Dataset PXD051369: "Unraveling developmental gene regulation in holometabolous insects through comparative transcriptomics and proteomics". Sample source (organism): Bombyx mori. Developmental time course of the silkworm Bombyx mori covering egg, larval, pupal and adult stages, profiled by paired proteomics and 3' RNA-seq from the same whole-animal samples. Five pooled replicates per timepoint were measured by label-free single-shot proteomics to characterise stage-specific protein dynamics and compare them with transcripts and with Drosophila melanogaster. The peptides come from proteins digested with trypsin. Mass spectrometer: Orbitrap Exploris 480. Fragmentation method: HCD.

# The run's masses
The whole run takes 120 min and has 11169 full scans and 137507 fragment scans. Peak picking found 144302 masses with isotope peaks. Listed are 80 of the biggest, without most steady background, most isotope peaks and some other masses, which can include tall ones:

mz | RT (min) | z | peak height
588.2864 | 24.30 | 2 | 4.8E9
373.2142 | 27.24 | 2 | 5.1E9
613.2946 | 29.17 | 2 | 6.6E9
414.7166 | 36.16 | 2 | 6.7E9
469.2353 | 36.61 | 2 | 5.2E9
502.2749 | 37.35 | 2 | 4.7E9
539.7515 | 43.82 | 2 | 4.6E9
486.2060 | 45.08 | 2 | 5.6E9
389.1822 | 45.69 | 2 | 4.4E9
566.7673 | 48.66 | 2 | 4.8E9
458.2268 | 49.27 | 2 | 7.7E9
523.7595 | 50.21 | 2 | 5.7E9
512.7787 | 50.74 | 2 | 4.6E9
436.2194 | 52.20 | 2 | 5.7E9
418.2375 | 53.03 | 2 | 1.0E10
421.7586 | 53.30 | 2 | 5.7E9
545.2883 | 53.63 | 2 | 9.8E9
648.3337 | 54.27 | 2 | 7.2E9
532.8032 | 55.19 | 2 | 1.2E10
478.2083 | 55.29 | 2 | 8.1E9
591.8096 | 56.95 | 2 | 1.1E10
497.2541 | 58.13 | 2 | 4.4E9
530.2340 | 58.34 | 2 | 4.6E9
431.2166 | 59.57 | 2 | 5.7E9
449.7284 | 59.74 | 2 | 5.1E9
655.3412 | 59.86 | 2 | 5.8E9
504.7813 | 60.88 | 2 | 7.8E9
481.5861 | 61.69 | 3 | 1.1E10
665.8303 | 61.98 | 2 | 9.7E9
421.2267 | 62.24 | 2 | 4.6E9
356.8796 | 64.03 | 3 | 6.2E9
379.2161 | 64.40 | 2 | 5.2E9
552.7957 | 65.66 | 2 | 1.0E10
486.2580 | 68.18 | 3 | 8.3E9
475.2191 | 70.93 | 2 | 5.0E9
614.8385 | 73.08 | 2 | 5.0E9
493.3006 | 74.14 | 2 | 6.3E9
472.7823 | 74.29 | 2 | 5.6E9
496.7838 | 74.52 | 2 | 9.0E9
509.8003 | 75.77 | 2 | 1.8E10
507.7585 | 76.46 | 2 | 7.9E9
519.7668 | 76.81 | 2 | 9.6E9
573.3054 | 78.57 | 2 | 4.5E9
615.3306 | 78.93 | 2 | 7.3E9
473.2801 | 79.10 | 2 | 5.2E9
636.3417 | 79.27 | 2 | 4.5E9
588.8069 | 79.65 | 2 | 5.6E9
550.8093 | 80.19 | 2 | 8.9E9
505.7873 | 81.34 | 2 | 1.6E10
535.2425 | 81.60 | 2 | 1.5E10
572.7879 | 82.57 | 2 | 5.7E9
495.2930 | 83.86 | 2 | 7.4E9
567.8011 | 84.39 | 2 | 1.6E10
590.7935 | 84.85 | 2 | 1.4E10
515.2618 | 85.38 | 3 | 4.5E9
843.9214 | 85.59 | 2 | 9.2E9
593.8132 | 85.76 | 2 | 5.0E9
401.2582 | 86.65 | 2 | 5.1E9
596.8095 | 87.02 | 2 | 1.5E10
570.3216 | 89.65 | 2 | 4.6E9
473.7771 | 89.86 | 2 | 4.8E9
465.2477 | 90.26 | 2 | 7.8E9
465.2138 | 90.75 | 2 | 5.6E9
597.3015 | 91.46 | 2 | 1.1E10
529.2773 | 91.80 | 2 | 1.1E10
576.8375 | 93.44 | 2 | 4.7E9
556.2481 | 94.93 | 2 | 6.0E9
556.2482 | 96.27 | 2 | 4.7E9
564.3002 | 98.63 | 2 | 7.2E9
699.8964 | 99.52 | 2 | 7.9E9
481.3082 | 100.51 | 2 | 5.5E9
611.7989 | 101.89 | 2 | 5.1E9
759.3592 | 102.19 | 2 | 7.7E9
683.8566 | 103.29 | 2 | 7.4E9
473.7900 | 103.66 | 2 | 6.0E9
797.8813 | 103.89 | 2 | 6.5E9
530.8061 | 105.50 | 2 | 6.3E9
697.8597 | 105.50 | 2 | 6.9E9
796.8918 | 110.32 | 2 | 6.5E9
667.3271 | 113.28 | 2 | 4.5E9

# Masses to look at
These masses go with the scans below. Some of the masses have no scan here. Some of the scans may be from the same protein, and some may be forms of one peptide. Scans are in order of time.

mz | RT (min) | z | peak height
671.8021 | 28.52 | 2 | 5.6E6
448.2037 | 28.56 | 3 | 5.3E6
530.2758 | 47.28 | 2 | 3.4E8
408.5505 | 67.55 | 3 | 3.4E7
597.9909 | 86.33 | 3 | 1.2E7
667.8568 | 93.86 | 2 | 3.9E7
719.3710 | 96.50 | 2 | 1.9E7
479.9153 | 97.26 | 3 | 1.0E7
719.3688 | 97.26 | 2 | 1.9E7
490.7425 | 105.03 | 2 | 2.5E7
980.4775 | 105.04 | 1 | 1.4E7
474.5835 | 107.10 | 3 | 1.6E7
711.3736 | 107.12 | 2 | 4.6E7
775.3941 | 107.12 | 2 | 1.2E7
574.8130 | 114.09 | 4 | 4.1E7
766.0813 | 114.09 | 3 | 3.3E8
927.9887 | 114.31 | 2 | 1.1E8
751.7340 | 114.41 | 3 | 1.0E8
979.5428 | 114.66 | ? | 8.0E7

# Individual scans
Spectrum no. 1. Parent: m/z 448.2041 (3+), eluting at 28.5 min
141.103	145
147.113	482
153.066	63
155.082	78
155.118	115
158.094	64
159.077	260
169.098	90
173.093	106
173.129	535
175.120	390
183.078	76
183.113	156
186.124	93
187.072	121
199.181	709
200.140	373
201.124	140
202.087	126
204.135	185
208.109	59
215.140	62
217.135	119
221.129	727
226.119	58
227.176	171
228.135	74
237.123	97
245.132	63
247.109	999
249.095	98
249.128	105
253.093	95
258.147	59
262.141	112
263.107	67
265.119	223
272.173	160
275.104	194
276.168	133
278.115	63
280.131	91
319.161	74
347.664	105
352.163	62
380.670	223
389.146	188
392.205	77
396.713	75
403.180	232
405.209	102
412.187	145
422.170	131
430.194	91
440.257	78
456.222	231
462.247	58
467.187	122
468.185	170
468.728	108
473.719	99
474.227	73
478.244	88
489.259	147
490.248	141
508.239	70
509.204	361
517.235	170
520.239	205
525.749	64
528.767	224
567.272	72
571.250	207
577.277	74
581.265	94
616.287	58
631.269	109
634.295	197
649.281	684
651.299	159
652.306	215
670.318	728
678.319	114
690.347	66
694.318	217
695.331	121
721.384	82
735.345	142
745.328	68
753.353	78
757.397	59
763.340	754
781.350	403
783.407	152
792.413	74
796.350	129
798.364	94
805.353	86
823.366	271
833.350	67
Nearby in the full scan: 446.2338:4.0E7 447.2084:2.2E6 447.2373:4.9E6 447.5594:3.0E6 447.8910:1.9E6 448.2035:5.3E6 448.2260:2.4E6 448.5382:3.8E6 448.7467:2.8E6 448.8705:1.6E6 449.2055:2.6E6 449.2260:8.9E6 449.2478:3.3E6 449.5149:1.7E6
Possible peptides:
1. EYNIEK[Carbamidomethyl]SC[Carbamidomethyl]DK, probability 90%
Source protein: Sex-specific storage-protein 1 (SP1, P09179)
Fragment annotation:
* 147.113 = y1
* 262.141 = y2
* 265.119 = a2
* 275.104 = b2-H2O
* 347.664 = y5 2+
* 389.146 = b3-H2O
* 403.180 = y6-H2O 2+
* 412.187 = y6 2+
* 422.170 = y3
* 468.728 = y7 2+
* 509.204 = y4
* 517.235 = y8-NH3 2+
* 520.239 = b4
* 525.749 = y8 2+
* 631.269 = b5-H2O
* 649.281 = b5
* 694.318 = y5
* 805.353 = y6-H2O
* 823.366 = y6

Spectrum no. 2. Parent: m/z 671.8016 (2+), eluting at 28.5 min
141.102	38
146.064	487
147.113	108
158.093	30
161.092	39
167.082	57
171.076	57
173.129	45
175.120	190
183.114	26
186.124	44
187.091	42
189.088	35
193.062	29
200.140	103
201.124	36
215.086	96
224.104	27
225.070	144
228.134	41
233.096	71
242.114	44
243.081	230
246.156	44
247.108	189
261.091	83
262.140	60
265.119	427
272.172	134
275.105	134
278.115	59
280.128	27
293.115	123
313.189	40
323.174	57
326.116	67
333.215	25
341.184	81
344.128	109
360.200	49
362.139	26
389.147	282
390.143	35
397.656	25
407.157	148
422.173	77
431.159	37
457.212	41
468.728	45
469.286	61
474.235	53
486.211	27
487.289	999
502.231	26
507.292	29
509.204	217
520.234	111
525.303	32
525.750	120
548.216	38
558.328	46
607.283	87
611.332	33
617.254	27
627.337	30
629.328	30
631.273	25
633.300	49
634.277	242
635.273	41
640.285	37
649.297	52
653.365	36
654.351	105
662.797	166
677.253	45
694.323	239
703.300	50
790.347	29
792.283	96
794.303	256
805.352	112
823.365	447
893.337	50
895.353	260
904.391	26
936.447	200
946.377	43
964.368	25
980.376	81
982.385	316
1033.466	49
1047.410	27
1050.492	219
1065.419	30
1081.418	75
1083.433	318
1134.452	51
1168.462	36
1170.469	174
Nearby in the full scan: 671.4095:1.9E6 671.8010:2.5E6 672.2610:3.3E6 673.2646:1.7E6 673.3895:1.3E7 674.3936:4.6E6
The same neutral mass as scan 1, in a different charge state and at about the same time. Recurring here: that scan's y1, y2, y3, y4, y5, y6, y7 2+ and y8 2+.
Possible peptides:
1. EYNIEK[Carbamidomethyl]SC[Carbamidomethyl]DK, probability 75%
2. anything else, probability 25%
Source protein: Sex-specific storage-protein 1 (SP1, P09179), if the peptide is right
Fragment annotation:
* 147.113 = y1
* 262.140 = y2
* 265.119 = a2
* 275.105 = b2-H2O
* 293.115 = b2
* 389.147 = b3-H2O
* 407.157 = b3
* 422.173 = y3
* 468.728 = y7 2+
* 502.231 = b4-H2O
* 509.204 = y4
* 525.750 = y8 2+
* 548.216 = internal-K[Carbamidomethyl]SC[Carbamidomethyl]D
* 607.283 = y9 2+
* 631.273 = b5-H2O
* 662.797 = parent-H2O 2+
* 694.323 = y5
* 805.352 = y6-H2O
* 823.365 = y6
* 936.447 = y7
* 1033.466 = y8-NH3
* 1050.492 = y8

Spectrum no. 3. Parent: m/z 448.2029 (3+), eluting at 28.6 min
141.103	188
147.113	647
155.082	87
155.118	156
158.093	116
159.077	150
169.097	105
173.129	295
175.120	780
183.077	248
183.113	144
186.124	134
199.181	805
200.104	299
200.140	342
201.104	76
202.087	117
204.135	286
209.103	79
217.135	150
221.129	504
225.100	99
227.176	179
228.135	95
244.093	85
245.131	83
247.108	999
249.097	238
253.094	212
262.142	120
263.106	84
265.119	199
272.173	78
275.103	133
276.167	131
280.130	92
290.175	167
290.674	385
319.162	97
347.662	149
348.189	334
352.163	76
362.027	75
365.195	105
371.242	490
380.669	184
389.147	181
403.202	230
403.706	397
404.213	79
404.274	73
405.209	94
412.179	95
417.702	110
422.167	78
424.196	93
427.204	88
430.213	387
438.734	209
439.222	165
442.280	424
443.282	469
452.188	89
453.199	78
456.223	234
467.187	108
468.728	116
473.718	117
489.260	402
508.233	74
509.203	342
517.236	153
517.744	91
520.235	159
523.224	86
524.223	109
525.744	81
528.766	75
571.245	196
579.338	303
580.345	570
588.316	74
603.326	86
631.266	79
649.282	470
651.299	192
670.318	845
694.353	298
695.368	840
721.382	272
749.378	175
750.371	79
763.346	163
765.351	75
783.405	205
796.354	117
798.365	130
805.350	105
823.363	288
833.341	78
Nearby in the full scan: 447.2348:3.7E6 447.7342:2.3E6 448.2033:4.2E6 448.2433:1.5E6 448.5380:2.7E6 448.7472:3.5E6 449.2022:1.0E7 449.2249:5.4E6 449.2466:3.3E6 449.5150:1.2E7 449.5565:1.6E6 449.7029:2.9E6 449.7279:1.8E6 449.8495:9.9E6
The same precursor as scan 1 and at about the same time. The peaks in common include scan 1's y2, y3, y4, y5 2+, y6, y6 2+, y7 2+ and y8 2+.
Possible peptides:
1. EYNIEK[Carbamidomethyl]SC[Carbamidomethyl]DK, probability 90%
Source protein: Sex-specific storage-protein 1 (SP1, P09179)
Fragment annotation:
* 147.113 = y1
* 262.142 = y2
* 265.119 = a2
* 275.103 = b2-H2O
* 347.662 = y5 2+
* 389.147 = b3-H2O
* 412.179 = y6 2+
* 417.702 = b6 2+
* 422.167 = y3
* 468.728 = y7 2+
* 509.203 = y4
* 517.236 = y8-NH3 2+
* 520.235 = b4
* 525.744 = y8 2+
* 631.266 = b5-H2O
* 649.282 = b5
* 805.350 = y6-H2O
* 823.363 = y6

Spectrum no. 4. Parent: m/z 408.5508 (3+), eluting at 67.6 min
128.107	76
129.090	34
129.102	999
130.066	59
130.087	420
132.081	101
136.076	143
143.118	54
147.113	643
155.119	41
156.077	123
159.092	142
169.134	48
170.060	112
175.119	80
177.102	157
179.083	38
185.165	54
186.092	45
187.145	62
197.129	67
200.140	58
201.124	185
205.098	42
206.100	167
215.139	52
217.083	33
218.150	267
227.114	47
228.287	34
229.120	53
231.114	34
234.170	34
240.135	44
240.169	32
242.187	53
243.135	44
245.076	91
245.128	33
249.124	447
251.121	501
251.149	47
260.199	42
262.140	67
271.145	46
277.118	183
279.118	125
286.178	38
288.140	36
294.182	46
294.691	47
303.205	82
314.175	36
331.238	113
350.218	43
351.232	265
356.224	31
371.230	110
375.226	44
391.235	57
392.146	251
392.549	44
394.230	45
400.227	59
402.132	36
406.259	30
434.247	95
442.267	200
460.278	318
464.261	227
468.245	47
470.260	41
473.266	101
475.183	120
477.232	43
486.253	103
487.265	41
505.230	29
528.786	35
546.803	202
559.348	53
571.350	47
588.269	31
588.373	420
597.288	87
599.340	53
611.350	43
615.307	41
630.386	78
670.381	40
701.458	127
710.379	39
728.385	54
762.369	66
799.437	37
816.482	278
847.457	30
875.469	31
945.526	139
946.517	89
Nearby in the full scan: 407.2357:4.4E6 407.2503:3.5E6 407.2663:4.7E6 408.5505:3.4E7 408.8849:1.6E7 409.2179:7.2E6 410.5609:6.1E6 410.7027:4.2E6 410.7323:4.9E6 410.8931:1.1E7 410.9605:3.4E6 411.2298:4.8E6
Possible peptides:
1. MFEDIKEIAK, probability 99%
Source protein: Sex-specific storage-protein 1 (SP1, P09179)
Fragment annotation:
* 129.102 = y1-H2O
* 130.087 = y1-NH3
* 147.113 = y1
* 200.140 = y2-H2O
* 201.124 = y2-NH3
* 215.139 = internal-EI-CO
* 217.083 = internal-ED-CO
* 218.150 = y2
* 229.120 = internal-DI
* 242.187 = internal-IK
* 243.135 = internal-EI
* 245.076 = internal-ED
* 249.124 = internal-FE-CO
* 251.121 = a2
* 277.118 = internal-FE
* 279.118 = b2
* 286.178 = y5-NH3 2+
* 294.691 = y5 2+
* 314.175 = internal-EIA
* 331.238 = y3
* 351.232 = y6 2+
* 371.230 = internal-IKE
* 392.146 = internal-FED
* 442.267 = y4-H2O
* 460.278 = y4
* 464.261 = y8-H2O 2+
* 473.266 = y8 2+
* 505.230 = internal-FEDI
* 546.803 = y9 2+
* 571.350 = y5-NH3
* 588.373 = y5
* 701.458 = y6
* 816.482 = y7
* 945.526 = y8

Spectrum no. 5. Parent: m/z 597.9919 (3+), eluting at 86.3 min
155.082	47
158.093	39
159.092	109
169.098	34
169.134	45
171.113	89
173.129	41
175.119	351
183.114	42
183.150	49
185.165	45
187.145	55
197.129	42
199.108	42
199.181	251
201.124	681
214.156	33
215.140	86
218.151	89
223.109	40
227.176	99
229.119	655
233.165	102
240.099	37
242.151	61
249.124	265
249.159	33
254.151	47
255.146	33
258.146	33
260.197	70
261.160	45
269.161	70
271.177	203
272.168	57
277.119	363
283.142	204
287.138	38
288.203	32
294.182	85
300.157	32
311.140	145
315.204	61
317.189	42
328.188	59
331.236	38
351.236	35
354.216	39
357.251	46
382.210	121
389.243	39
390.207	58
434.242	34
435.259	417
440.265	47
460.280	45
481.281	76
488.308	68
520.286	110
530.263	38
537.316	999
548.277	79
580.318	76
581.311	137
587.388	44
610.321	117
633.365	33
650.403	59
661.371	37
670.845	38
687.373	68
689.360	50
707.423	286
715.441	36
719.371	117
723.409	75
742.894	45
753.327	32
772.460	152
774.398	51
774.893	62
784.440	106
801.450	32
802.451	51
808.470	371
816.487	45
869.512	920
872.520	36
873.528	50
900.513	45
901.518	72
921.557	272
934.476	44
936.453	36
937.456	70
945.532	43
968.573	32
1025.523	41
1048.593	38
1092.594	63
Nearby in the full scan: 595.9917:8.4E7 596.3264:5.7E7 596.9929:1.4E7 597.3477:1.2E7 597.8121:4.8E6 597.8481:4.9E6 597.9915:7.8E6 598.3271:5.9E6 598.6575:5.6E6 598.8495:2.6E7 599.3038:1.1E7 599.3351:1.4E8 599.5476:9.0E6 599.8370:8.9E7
Against scan 4, the neutral mass is about 568.32 Da heavier. Recurring here: scan 4's y2, y3, y4, y6 2+, y7 and y8.
Possible peptides:
1. ILQPTM[Oxidation]FEDIKEIAK, probability 99%
Source protein: Sex-specific storage-protein 1 (SP1, P09179)
Fragment annotation:
* 199.181 = a2
* 201.124 = y2-NH3
* 218.151 = y2
* 227.176 = b2
* 331.236 = y3
* 351.236 = y6 2+
* 435.259 = b4-NH3
* 460.280 = y4
* 670.845 = y11 2+
* 687.373 = y12-CH4SO 2+
* 719.371 = y12 2+
* 774.398 = y13-H2O 2+
* 774.893 = y13-NH3 2+
* 816.487 = y7
* 945.532 = y8
* 1092.594 = y9

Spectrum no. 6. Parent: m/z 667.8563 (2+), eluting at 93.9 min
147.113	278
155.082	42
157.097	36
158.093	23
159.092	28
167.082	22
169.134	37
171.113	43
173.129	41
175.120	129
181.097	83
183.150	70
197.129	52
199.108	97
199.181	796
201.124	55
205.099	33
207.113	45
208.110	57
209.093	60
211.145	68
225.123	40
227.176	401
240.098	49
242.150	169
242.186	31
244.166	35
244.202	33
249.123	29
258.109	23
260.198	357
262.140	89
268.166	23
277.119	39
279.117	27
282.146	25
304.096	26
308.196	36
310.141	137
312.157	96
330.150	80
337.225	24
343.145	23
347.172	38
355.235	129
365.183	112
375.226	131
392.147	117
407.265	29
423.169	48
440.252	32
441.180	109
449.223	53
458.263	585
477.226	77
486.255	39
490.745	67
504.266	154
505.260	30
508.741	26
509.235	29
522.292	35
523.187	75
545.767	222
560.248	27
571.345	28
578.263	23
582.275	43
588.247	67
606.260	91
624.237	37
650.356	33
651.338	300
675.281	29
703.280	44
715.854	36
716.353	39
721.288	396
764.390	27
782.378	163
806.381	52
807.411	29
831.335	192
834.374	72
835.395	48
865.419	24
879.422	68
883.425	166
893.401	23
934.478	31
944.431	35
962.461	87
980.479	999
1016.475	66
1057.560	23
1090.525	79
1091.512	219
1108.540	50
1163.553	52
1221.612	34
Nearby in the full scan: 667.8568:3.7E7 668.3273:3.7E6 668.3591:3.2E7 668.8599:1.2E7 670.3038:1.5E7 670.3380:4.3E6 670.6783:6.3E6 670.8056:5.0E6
Possible peptides:
1. ILQPTMFEDIK, probability 99%
Source protein: Sex-specific storage-protein 1 (SP1, P09179)
Fragment annotation:
* 147.113 = y1
* 171.113 = internal-PT-CO
* 181.097 = internal-PT-H2O
* 199.108 = internal-PT
* 199.181 = a2
* 227.176 = b2
* 242.150 = internal-LQ
* 242.186 = y2-H2O
* 249.123 = internal-FE-CO
* 260.198 = y2
* 277.119 = internal-FE
* 279.117 = internal-MF
* 330.150 = internal-PTM
* 337.225 = b3-H2O
* 355.235 = b3
* 375.226 = y3
* 392.147 = internal-FED
* 440.252 = internal-LQPT
* 486.255 = y4-H2O
* 490.745 = y8 2+
* 504.266 = y4
* 523.187 = internal-MFED
* 545.767 = y9-H2O 2+
* 606.260 = internal-PTMFE
* 651.338 = y5
* 721.288 = internal-PTMFED
* 782.378 = y6
* 865.419 = y7-H2O
* 883.425 = y7
* 962.461 = y8-H2O
* 980.479 = y8
* 1090.525 = y9-H2O
* 1091.512 = y9-NH3
* 1108.540 = y9
* 1221.612 = y10

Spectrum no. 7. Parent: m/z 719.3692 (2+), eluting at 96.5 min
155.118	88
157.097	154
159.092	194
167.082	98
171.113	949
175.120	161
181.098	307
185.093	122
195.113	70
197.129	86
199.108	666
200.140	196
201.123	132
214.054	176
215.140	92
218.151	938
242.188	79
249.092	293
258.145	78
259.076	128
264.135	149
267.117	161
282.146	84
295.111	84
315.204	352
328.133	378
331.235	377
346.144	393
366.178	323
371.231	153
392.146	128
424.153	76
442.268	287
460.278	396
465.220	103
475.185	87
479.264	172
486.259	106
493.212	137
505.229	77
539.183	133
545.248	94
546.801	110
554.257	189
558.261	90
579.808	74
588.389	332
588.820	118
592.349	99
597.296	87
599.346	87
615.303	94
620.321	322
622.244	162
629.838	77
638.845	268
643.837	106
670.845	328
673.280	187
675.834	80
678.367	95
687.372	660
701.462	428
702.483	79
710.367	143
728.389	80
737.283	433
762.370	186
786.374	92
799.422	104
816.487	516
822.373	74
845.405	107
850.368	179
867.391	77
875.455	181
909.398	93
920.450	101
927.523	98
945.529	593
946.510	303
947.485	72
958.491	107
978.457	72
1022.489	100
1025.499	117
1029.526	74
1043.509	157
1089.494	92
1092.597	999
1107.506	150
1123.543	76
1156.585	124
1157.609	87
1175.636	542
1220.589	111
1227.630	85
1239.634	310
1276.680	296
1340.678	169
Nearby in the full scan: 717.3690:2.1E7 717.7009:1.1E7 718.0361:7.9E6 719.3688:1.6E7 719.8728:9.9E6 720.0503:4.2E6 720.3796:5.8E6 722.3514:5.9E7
Compared with scan 5, this peptide measures about 354.23 Da lighter. The peaks in common include that scan's y2, y3, y4, y7, y8, y9 and y11 2+.
Possible peptides:
1. PTM[Oxidation]FEDIKEIAK, probability 99%
Source protein: Sex-specific storage-protein 1 (SP1, P09179)
Fragment annotation:
* 171.113 = a2
* 181.098 = b2-H2O
* 199.108 = b2
* 200.140 = y2-H2O
* 201.123 = y2-NH3
* 218.151 = y2
* 242.188 = internal-IK
* 249.092 = internal-TM[Oxidation]
* 258.145 = internal-KE
* 267.117 = internal-M[Oxidation]F-CO
* 282.146 = b3-CH4SO
* 295.111 = internal-M[Oxidation]F
* 328.133 = b3-H2O
* 331.235 = y3
* 346.144 = b3
* 371.231 = internal-IKE
* 392.146 = internal-FED
* 424.153 = internal-M[Oxidation]FE
* 442.268 = y4-H2O
* 460.278 = y4
* 465.220 = a4
* 486.259 = internal-EDIK
* 493.212 = b4
* 505.229 = internal-FEDI
* 539.183 = internal-M[Oxidation]FED
* 545.248 = b9-H2O 2+
* 546.801 = y9 2+
* 554.257 = b9 2+
* 558.261 = b5-CH4SO
* 620.321 = y10 2+
* 638.845 = y11-CH4SO 2+
* 670.845 = y11 2+
* 687.372 = parent-CH4SO 2+
* 701.462 = y6
* 710.367 = parent-H2O 2+
* 737.283 = b6
* 786.374 = b7-CH4SO
* 816.487 = y7
* 822.373 = a7
* 850.368 = b7
* 927.523 = y8-H2O
* 945.529 = y8
* 978.457 = b8
* 1043.509 = b9-CH4SO
* 1089.494 = b9-H2O
* 1092.597 = y9
* 1107.506 = b9
* 1156.585 = b10-CH4SO
* 1175.636 = y10-CH4SO
* 1220.589 = b10
* 1227.630 = b11-CH4SO
* 1239.634 = y10
* 1276.680 = y11-CH4SO
* 1340.678 = y11

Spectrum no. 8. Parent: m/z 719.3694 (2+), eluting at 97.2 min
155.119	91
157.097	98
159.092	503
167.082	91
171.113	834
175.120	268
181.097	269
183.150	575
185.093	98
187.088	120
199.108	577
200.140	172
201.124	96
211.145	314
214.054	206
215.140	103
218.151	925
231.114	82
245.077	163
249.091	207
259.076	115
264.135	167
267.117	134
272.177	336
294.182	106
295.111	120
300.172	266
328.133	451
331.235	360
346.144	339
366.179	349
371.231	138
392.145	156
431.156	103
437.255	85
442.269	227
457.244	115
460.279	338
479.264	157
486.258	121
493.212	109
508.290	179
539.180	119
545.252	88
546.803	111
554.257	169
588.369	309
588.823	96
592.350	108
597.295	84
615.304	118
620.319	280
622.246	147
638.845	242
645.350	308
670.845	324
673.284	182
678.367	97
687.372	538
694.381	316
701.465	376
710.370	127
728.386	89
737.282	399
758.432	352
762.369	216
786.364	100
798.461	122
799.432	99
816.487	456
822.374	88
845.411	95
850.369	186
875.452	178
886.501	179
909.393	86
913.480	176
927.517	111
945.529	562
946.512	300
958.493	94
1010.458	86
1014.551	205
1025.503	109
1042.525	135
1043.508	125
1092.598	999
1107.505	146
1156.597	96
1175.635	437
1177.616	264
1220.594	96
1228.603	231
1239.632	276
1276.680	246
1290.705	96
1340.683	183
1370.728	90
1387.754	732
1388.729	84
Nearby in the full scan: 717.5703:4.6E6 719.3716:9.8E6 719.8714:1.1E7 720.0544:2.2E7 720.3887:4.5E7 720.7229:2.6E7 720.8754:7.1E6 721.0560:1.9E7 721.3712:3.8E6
The same precursor as scan 7. The peaks in common include scan 7's y7, y8, y9, y9 2+, y10, y10 2+, y11 and y11 2+.
Possible peptides:
1. PTM[Oxidation]FEDIKEIAK, probability 99%
Source protein: Sex-specific storage-protein 1 (SP1, P09179)
Fragment annotation:
* 171.113 = a2
* 181.097 = b2-H2O
* 199.108 = b2
* 200.140 = y2-H2O
* 201.124 = y2-NH3
* 218.151 = y2
* 245.077 = internal-ED
* 249.091 = internal-TM[Oxidation]
* 267.117 = internal-M[Oxidation]F-CO
* 295.111 = internal-M[Oxidation]F
* 328.133 = b3-H2O
* 331.235 = y3
* 346.144 = b3
* 371.231 = internal-IKE
* 392.145 = internal-FED
* 442.269 = y4-H2O
* 460.279 = y4
* 486.258 = internal-EDIK
* 493.212 = b4
* 539.180 = internal-M[Oxidation]FED
* 545.252 = b9-H2O 2+
* 546.803 = y9 2+
* 554.257 = b9 2+
* 588.369 = y5
* 620.319 = y10 2+
* 638.845 = y11-CH4SO 2+
* 670.845 = y11 2+
* 673.284 = b6-CH4SO
* 687.372 = parent-CH4SO 2+
* 701.465 = y6
* 710.370 = parent-H2O 2+
* 737.282 = b6
* 816.487 = y7
* 822.374 = a7
* 850.369 = b7
* 927.517 = y8-H2O
* 945.529 = y8
* 1043.508 = b9-CH4SO
* 1092.598 = y9
* 1107.505 = b9
* 1156.597 = b10-CH4SO
* 1175.635 = y10-CH4SO
* 1220.594 = b10
* 1239.632 = y10
* 1276.680 = y11-CH4SO
* 1340.683 = y11

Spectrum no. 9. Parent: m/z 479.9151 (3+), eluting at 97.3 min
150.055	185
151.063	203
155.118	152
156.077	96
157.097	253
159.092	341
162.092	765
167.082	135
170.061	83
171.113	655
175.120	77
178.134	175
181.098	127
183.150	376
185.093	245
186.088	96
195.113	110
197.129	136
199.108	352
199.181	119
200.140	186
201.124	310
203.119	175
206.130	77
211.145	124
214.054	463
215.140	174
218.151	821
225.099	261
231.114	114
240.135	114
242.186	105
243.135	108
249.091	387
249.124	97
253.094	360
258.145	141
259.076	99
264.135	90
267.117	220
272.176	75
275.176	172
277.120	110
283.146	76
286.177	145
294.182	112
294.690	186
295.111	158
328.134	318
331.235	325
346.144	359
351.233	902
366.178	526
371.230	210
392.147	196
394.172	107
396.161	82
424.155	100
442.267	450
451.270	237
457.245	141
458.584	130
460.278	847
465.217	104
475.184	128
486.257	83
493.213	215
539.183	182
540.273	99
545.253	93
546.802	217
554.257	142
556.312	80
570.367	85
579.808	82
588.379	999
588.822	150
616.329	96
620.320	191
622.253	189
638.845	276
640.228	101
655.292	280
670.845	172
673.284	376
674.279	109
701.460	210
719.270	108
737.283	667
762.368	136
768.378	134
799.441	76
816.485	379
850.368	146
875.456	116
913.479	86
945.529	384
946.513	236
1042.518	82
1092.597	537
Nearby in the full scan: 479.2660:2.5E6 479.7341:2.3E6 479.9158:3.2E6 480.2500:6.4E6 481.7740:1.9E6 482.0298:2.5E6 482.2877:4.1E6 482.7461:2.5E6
The same neutral mass as scan 7, at another charge. Recurring here: that scan's y4, y6, y7, y8, y9, y9 2+, y10 2+ and y11 2+.
Possible peptides:
1. PTM[Oxidation]FEDIKEIAK, probability 99%
Source protein: Sex-specific storage-protein 1 (SP1, P09179)
Fragment annotation:
* 171.113 = a2
* 181.098 = b2-H2O
* 199.108 = b2
* 200.140 = y2-H2O
* 201.124 = y2-NH3
* 215.140 = internal-EI-CO
* 218.151 = y2
* 240.135 = internal-KE-H2O
* 242.186 = internal-IK
* 243.135 = internal-EI
* 249.091 = internal-TM[Oxidation]
* 249.124 = internal-FE-CO
* 258.145 = internal-KE
* 267.117 = internal-M[Oxidation]F-CO
* 277.120 = internal-FE
* 286.177 = y5-NH3 2+
* 294.690 = y5 2+
* 295.111 = internal-M[Oxidation]F
* 328.134 = b3-H2O
* 331.235 = y3
* 346.144 = b3
* 351.233 = y6 2+
* 371.230 = internal-IKE
* 392.147 = internal-FED
* 396.161 = internal-TM[Oxidation]F
* 424.155 = internal-M[Oxidation]FE
* 442.267 = y4-H2O
* 458.584 = parent-CH4SO 3+
* 460.278 = y4
* 465.217 = a4
* 486.257 = internal-EDIK
* 493.213 = b4
* 539.183 = internal-M[Oxidation]FED
* 545.253 = b9-H2O 2+
* 546.802 = y9 2+
* 554.257 = b9 2+
* 570.367 = y5-H2O
* 588.379 = y5
* 620.320 = y10 2+
* 622.253 = b5
* 638.845 = y11-CH4SO 2+
* 670.845 = y11 2+
* 673.284 = b6-CH4SO
* 701.460 = y6
* 719.270 = b6-H2O
* 737.283 = b6
* 816.485 = y7
* 850.368 = b7
* 945.529 = y8
* 1092.597 = y9

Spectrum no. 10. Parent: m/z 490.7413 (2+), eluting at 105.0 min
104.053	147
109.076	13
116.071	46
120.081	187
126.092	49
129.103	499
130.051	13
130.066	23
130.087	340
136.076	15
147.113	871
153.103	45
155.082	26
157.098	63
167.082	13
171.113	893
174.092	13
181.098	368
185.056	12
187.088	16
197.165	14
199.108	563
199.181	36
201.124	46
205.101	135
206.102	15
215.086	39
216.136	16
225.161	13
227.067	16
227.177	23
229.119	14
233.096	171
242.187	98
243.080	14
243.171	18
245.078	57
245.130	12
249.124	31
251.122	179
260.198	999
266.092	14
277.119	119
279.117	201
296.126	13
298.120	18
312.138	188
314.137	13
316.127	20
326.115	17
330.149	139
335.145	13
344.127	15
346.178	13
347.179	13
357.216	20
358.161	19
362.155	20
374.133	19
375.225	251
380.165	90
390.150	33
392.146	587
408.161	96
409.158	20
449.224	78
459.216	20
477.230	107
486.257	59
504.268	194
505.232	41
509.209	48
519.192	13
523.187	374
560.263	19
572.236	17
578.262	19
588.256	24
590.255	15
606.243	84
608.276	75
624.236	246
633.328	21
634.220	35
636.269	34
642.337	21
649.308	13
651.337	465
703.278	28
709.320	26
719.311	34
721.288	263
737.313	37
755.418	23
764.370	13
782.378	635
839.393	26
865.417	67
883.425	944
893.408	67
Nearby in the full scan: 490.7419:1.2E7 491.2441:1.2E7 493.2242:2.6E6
Compared with scan 6, this peptide measures about 354.23 Da lighter. Shared peaks include that scan's y1, y2, y3, y4, y5, y6 and y7.
Possible peptides:
1. PTMFEDIK, probability 99%
Source protein: Sex-specific storage-protein 1 (SP1, P09179)
Fragment annotation:
* 104.053 = imm M
* 120.081 = imm F
* 129.103 = y1-H2O
* 130.087 = y1-NH3
* 147.113 = y1
* 171.113 = a2
* 181.098 = b2-H2O
* 199.108 = b2
* 201.124 = internal-DI-CO
* 205.101 = internal-TM-CO
* 215.086 = internal-TM-H2O
* 227.067 = internal-ED-H2O
* 229.119 = internal-DI
* 233.096 = internal-TM
* 242.187 = y2-H2O
* 243.171 = y2-NH3
* 245.078 = internal-ED
* 249.124 = internal-FE-CO
* 251.122 = internal-MF-CO
* 260.198 = y2
* 277.119 = internal-FE
* 279.117 = internal-MF
* 312.138 = b3-H2O
* 330.149 = b3
* 357.216 = y3-H2O
* 358.161 = internal-EDI
* 362.155 = internal-TMF-H2O
* 374.133 = internal-FED-H2O
* 375.225 = y3
* 380.165 = internal-TMF
* 390.150 = internal-MFE-H2O
* 392.146 = internal-FED
* 408.161 = internal-MFE
* 486.257 = y4-H2O
* 504.268 = y4
* 505.232 = internal-FEDI
* 509.209 = internal-TMFE
* 523.187 = internal-MFED
* 588.256 = b5-H2O
* 633.328 = y5-H2O
* 651.337 = y5
* 703.278 = b6-H2O
* 721.288 = b6
* 764.370 = y6-H2O
* 782.378 = y6
* 865.417 = y7-H2O
* 883.425 = y7

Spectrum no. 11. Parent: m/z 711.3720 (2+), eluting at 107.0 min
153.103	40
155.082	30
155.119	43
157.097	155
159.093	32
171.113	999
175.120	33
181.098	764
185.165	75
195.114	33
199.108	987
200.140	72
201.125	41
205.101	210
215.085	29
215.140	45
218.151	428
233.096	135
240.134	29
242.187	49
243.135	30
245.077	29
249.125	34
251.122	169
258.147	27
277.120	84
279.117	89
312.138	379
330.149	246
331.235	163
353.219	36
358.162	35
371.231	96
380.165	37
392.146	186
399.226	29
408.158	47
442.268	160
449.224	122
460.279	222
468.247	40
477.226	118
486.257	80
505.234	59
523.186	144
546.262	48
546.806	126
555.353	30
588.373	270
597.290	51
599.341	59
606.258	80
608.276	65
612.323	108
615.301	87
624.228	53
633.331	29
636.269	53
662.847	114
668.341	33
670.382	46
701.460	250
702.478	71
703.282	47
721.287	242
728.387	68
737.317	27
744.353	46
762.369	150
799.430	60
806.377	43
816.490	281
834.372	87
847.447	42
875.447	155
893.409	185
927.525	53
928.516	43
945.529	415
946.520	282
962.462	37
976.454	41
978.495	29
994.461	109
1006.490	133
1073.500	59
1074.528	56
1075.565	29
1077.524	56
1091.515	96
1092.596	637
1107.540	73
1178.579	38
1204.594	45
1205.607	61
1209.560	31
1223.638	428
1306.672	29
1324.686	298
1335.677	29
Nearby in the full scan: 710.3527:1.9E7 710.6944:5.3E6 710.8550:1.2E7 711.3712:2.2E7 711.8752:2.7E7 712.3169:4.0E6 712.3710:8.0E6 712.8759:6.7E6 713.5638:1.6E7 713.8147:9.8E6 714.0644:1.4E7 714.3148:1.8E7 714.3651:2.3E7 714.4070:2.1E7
Compared with scan 9, this peptide measures about 15.99 Da lighter. The peaks in common include scan 9's y3, y4, y5, y6, y7, y8, y9 and y9 2+. Shifted by that mass, divided by the ion's charge: that scan's b3 to 330.149, b5 to 606.258, b6 to 721.287, b7 to 834.372, b9 2+ to 546.262.
Possible peptides:
1. PTMFEDIKEIAK, probability 99%
Source protein: Sex-specific storage-protein 1 (SP1, P09179)
Fragment annotation:
* 171.113 = a2
* 181.098 = b2-H2O
* 199.108 = b2
* 200.140 = y2-H2O
* 201.125 = y2-NH3
* 205.101 = internal-TM-CO
* 215.085 = internal-TM-H2O
* 215.140 = internal-EI-CO
* 218.151 = y2
* 233.096 = internal-TM
* 240.134 = internal-KE-H2O
* 242.187 = internal-IK
* 243.135 = internal-EI
* 245.077 = internal-ED
* 249.125 = internal-FE-CO
* 251.122 = internal-MF-CO
* 258.147 = internal-KE
* 277.120 = internal-FE
* 279.117 = internal-MF
* 312.138 = b3-H2O
* 330.149 = b3
* 331.235 = y3
* 353.219 = internal-IKE-H2O
* 358.162 = internal-EDI
* 371.231 = internal-IKE
* 380.165 = internal-TMF
* 392.146 = internal-FED
* 408.158 = internal-MFE
* 442.268 = y4-H2O
* 460.279 = y4
* 486.257 = internal-EDIK
* 505.234 = internal-FEDI
* 523.186 = internal-MFED
* 546.262 = b9 2+
* 546.806 = y9 2+
* 588.373 = y5
* 606.258 = b5
* 612.323 = y10 2+
* 662.847 = y11 2+
* 701.460 = y6
* 703.282 = b6-H2O
* 721.287 = b6
* 806.377 = a7
* 816.490 = y7
* 834.372 = b7
* 927.525 = y8-H2O
* 945.529 = y8
* 962.462 = b8
* 1073.500 = b9-H2O
* 1075.565 = y9-NH3
* 1091.515 = b9
* 1092.596 = y9
* 1204.594 = b10
* 1205.607 = b10 M+1
* 1223.638 = y10
* 1306.672 = y11-H2O
* 1324.686 = y11

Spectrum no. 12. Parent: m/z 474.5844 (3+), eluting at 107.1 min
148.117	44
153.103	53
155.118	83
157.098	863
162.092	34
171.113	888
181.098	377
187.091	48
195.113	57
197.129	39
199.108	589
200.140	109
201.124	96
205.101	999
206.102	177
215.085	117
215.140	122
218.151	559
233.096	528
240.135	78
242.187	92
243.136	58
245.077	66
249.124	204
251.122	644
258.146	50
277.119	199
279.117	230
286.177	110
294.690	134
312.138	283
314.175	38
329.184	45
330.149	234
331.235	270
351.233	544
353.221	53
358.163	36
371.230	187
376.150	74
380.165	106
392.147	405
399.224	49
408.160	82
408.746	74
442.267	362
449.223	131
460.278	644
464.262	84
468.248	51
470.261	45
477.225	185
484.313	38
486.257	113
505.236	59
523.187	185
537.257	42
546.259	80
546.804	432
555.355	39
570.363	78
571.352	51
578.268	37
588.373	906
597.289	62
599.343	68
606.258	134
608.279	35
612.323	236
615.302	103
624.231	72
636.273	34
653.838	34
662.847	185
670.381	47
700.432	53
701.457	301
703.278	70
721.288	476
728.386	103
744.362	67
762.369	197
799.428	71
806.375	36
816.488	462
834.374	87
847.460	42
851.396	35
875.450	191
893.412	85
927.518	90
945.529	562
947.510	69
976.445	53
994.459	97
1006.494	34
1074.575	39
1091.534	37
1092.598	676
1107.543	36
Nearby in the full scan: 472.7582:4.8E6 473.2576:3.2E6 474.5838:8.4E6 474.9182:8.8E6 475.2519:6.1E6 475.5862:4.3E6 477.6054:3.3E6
Same neutral mass as scan 11, in a different charge state and at about the same time. Recurring here: scan 11's y5, y6, y7, y8, y9, y9 2+, y10 2+ and y11 2+.
Possible peptides:
1. PTMFEDIKEIAK, probability 99%
Source protein: Sex-specific storage-protein 1 (SP1, P09179)
Fragment annotation:
* 171.113 = a2
* 181.098 = b2-H2O
* 199.108 = b2
* 200.140 = y2-H2O
* 201.124 = y2-NH3
* 205.101 = internal-TM-CO
* 215.085 = internal-TM-H2O
* 215.140 = internal-EI-CO
* 218.151 = y2
* 233.096 = internal-TM
* 240.135 = internal-KE-H2O
* 242.187 = internal-IK
* 243.136 = internal-EI
* 245.077 = internal-ED
* 249.124 = internal-FE-CO
* 251.122 = internal-MF-CO
* 258.146 = internal-KE
* 277.119 = internal-FE
* 279.117 = internal-MF
* 286.177 = y5-NH3 2+
* 294.690 = y5 2+
* 312.138 = b3-H2O
* 330.149 = b3
* 331.235 = y3
* 351.233 = y6 2+
* 353.221 = internal-IKE-H2O
* 358.163 = internal-EDI
* 371.230 = internal-IKE
* 380.165 = internal-TMF
* 392.147 = internal-FED
* 408.160 = internal-MFE
* 408.746 = y7 2+
* 442.267 = y4-H2O
* 460.278 = y4
* 464.262 = y8-H2O 2+
* 484.313 = internal-IKEI
* 486.257 = internal-EDIK
* 523.187 = internal-MFED
* 537.257 = b9-H2O 2+
* 546.259 = b9 2+
* 546.804 = y9 2+
* 570.363 = y5-H2O
* 571.352 = y5-NH3
* 578.268 = a5
* 588.373 = y5
* 606.258 = b5
* 612.323 = y10 2+
* 653.838 = y11-H2O 2+
* 662.847 = y11 2+
* 701.457 = y6
* 703.278 = b6-H2O
* 721.288 = b6
* 806.375 = a7
* 816.488 = y7
* 834.374 = b7
* 927.518 = y8-H2O
* 945.529 = y8
* 1092.598 = y9

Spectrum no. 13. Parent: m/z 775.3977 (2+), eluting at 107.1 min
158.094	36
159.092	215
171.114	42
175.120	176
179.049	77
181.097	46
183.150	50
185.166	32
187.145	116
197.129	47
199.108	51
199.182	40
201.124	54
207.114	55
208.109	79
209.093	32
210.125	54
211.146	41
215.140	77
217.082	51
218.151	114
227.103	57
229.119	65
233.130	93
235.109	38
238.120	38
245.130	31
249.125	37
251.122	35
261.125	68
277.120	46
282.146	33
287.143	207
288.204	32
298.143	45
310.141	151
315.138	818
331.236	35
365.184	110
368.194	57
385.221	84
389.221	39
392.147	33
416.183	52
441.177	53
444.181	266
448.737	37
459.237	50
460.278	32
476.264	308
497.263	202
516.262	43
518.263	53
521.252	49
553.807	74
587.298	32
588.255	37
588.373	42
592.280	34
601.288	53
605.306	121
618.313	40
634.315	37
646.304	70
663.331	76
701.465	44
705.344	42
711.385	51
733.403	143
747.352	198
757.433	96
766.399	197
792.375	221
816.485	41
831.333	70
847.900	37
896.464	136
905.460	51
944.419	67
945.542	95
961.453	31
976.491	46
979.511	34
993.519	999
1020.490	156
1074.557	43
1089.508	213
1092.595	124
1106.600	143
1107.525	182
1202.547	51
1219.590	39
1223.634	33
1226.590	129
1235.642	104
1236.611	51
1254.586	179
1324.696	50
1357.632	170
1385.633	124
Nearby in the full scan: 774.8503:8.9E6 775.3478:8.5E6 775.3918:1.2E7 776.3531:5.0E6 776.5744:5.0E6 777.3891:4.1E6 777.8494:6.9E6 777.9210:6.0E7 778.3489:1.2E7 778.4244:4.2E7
Compared with scan 12, the neutral mass is about 128.05 Da heavier. The two peak together, so the shorter may have broken off the longer in the ion source. Shared peaks include scan 12's y2, y3, y4, y5, y6, y7, y8 and y9.
Possible peptides:
1. QPTMFEDIKEIAK, probability 99%
Source protein: Sex-specific storage-protein 1 (SP1, P09179)
Fragment annotation:
* 201.124 = y2-NH3
* 208.109 = b2-H2O
* 209.093 = b2-NH3
* 218.151 = y2
* 310.141 = b3-NH3
* 331.236 = y3
* 441.177 = b4-NH3
* 460.278 = y4
* 588.255 = b5-NH3
* 588.373 = y5
* 601.288 = b10-H2O 2+
* 701.465 = y6
* 711.385 = y12 2+
* 766.399 = parent-H2O 2+
* 816.485 = y7
* 831.333 = b7-H2O
* 944.419 = b8-H2O
* 945.542 = y8
* 1092.595 = y9
* 1202.547 = b10-NH3
* 1219.590 = b10
* 1223.634 = y10
* 1324.696 = y11

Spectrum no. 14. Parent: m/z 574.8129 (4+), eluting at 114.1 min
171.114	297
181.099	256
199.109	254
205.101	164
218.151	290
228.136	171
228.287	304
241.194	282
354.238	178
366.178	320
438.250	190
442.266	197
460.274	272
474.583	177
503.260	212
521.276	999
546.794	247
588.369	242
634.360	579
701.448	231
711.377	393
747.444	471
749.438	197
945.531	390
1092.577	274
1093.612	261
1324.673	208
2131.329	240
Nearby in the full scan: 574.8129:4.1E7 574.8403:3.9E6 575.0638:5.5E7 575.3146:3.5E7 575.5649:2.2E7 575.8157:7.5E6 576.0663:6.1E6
Against scan 13, the neutral mass is about 746.44 Da heavier. Shared peaks include scan 13's y2, y4, y5, y6, y8, y9, y11 and y12 2+.
Possible peptides:
1. [Acetyl]-LLDHILQPTMFEDIKEIAK, probability 85%
2. anything else, probability 15%
Source protein: Sex-specific storage-protein 1 (SP1, P09179)
Fragment annotation:
* 171.114 = internal-PT-CO
* 199.109 = internal-PT
* 218.151 = y2
* 241.194 = a2
* 366.178 = internal-LDH
* 438.250 = b7 2+
* 442.266 = y4-H2O
* 460.274 = y4
* 474.583 = y12 3+
* 503.260 = b4-H2O
* 521.276 = b4
* 546.794 = y9 2+
* 588.369 = y5
* 634.360 = b5
* 701.448 = y6
* 711.377 = y12 2+
* 747.444 = b6
* 945.531 = y8
* 1092.577 = y9
* 1324.673 = y11

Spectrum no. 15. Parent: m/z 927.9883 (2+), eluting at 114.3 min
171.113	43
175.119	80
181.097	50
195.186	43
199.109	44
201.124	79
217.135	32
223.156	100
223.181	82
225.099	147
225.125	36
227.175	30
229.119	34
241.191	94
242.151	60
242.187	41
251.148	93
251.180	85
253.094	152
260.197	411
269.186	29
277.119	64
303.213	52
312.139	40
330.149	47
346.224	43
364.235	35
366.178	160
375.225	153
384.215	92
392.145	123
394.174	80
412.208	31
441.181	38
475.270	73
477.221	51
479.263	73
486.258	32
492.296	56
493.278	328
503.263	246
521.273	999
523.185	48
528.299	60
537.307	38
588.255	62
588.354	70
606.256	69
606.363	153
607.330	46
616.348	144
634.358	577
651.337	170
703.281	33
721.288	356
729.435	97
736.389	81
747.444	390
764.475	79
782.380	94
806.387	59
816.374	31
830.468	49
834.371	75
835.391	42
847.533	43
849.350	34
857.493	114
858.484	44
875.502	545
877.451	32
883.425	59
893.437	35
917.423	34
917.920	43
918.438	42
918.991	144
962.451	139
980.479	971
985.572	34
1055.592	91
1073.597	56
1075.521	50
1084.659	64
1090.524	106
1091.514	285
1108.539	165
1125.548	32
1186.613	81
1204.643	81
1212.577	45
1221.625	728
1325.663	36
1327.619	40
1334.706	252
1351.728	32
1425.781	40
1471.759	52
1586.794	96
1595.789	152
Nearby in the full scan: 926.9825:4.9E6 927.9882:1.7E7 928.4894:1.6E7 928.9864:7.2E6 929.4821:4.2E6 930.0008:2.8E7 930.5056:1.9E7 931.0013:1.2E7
Relative to scan 14, this peptide measures about 441.26 Da lighter. Shared peaks include scan 14's b4, b5 and b6. Moved by the same mass: scan 14's y11 to 883.425 (y7 here).
Possible peptides:
1. [Acetyl]-LLDHILQPTMFEDIK, probability 80%
2. anything else, probability 20%
Source protein: Sex-specific storage-protein 1 (SP1, P09179), if the peptide is right
Fragment annotation:
* 171.113 = internal-PT-CO
* 181.097 = internal-PT-H2O
* 199.109 = internal-PT
* 201.124 = internal-LD-CO
* 225.099 = internal-DH-CO
* 227.175 = internal-IL
* 229.119 = internal-LD
* 241.191 = a2
* 242.151 = internal-LQ
* 242.187 = y2-H2O
* 251.180 = b2-H2O
* 253.094 = internal-DH
* 260.197 = y2
* 269.186 = b2
* 277.119 = internal-FE
* 312.139 = internal-PTM-H2O
* 330.149 = internal-PTM
* 364.235 = internal-HIL
* 366.178 = internal-LDH
* 375.225 = y3
* 384.215 = b3
* 392.145 = internal-FED
* 477.221 = internal-PTMF
* 479.263 = internal-LDHI
* 486.258 = y4-H2O
* 492.296 = internal-HILQ
* 493.278 = a4
* 503.263 = b4-H2O
* 521.273 = b4
* 523.185 = internal-MFED
* 528.299 = b9-H2O 2+
* 537.307 = b9 2+
* 606.363 = a5
* 616.348 = b5-H2O
* 634.358 = b5
* 651.337 = y5
* 721.288 = internal-PTMFED
* 729.435 = b6-H2O
* 736.389 = y12 2+
* 747.444 = b6
* 782.380 = y6
* 857.493 = b7-H2O
* 875.502 = b7
* 883.425 = y7
* 918.991 = parent-H2O 2+
* 980.479 = y8
* 1055.592 = b9-H2O
* 1073.597 = b9
* 1090.524 = y9-H2O
* 1091.514 = y9-NH3
* 1108.539 = y9
* 1204.643 = b10
* 1221.625 = y10
* 1334.706 = y11
* 1471.759 = y12
* 1586.794 = y13
* 1595.789 = b13

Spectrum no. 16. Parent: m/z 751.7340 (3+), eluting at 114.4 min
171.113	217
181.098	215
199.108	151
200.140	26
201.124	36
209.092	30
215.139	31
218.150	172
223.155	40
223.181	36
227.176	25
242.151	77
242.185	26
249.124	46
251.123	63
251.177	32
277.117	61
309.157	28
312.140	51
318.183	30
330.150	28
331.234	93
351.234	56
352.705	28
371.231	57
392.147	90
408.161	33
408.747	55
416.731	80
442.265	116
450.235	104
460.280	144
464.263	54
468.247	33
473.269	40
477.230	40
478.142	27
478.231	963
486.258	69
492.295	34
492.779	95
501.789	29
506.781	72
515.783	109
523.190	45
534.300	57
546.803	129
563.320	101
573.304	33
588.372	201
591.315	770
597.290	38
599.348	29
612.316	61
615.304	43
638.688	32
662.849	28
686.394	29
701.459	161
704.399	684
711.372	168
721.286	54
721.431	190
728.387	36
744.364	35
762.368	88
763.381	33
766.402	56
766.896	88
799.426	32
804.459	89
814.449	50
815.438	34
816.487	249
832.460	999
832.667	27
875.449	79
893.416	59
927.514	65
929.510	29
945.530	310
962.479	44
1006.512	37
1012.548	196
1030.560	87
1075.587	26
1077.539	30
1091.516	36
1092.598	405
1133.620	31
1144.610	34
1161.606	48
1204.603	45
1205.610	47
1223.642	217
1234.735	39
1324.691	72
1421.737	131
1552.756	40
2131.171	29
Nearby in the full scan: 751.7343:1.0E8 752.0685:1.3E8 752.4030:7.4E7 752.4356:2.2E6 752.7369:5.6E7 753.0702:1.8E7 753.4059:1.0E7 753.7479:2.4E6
Against scan 5, this peptide measures about 461.23 Da heavier. Recurring here: scan 5's b2, y2, y3, y4, y6 2+, y7, y8 and y9.
Possible peptides:
1. LLDH[Oxidation]ILQ[Ammonia-loss]PTMFEDIKEIAK, probability 75%
2. anything else, probability 25%
Source protein: Sex-specific storage-protein 1 (SP1, P09179), if the peptide is right
Fragment annotation:
* 171.113 = internal-PT-CO
* 181.098 = internal-Q[Ammonia-loss]P-CO
* 199.108 = internal-PT
* 200.140 = y2-H2O
* 201.124 = y2-NH3
* 209.092 = internal-Q[Ammonia-loss]P
* 218.150 = y2
* 227.176 = b2
* 249.124 = internal-FE-CO
* 277.117 = internal-FE
* 312.140 = internal-PTM-H2O
* 330.150 = internal-PTM
* 331.234 = y3
* 351.234 = y6 2+
* 371.231 = internal-IKE
* 392.147 = internal-FED
* 408.161 = internal-MFE
* 408.747 = y7 2+
* 416.731 = b7 2+
* 442.265 = y4-H2O
* 460.280 = y4
* 464.263 = y8-H2O 2+
* 473.269 = y8 2+
* 486.258 = internal-EDIK
* 506.781 = b9-H2O 2+
* 515.783 = b9 2+
* 523.190 = internal-MFED
* 546.803 = y9 2+
* 588.372 = y5
* 612.316 = y10 2+
* 662.849 = y11 2+
* 701.459 = y6
* 711.372 = y12 2+
* 721.286 = internal-PTMFED
* 721.431 = b6
* 766.896 = y13 2+
* 814.449 = b7-H2O
* 815.438 = b7-NH3
* 816.487 = y7
* 832.460 = b7
* 927.514 = y8-H2O
* 929.510 = b8
* 945.530 = y8
* 1012.548 = b9-H2O
* 1030.560 = b9
* 1075.587 = y9-NH3
* 1092.598 = y9
* 1161.606 = b10
* 1205.610 = y10-H2O
* 1223.642 = y10
* 1324.691 = y11
* 1421.737 = y12
* 1552.756 = b13

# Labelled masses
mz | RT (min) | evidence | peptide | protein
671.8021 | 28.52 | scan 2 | EYNIEK[Carbamidomethyl]SC[Carbamidomethyl]DK (uncertain) | SP1, if the peptide is right
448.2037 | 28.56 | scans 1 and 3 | EYNIEK[Carbamidomethyl]SC[Carbamidomethyl]DK | SP1
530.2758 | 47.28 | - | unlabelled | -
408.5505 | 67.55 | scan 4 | MFEDIKEIAK | SP1
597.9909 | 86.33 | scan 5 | ILQPTM[Oxidation]FEDIKEIAK | SP1
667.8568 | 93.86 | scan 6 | ILQPTMFEDIK | SP1
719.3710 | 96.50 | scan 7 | PTM[Oxidation]FEDIKEIAK | SP1
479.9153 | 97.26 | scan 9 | PTM[Oxidation]FEDIKEIAK | SP1
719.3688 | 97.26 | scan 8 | PTM[Oxidation]FEDIKEIAK | SP1
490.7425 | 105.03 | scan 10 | PTMFEDIK | SP1
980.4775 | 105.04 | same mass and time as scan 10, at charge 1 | PTMFEDIK | SP1
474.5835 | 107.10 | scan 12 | PTMFEDIKEIAK | SP1
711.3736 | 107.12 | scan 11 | PTMFEDIKEIAK | SP1
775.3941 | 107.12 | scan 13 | QPTMFEDIKEIAK | SP1
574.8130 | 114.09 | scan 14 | [Acetyl]-LLDHILQPTMFEDIKEIAK | SP1
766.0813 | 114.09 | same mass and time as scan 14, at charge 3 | [Acetyl]-LLDHILQPTMFEDIKEIAK | SP1
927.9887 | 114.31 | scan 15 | [Acetyl]-LLDHILQPTMFEDIK (uncertain) | SP1, if the peptide is right
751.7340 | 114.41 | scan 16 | LLDH[Oxidation]ILQ[Ammonia-loss]PTMFEDIKEIAK (uncertain) | SP1, if the peptide is right
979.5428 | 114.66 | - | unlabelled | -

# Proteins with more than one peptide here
- Scans 1, 3, 4, 5, 6, 7, 8, 9, 10, 11, 12, 13 and 14: 8 peptides of Sex-specific storage-protein 1 (SP1, P09179). These scans cover residues 47-75 of its 747 residues. Scans 2, 15 and 16 may belong here too.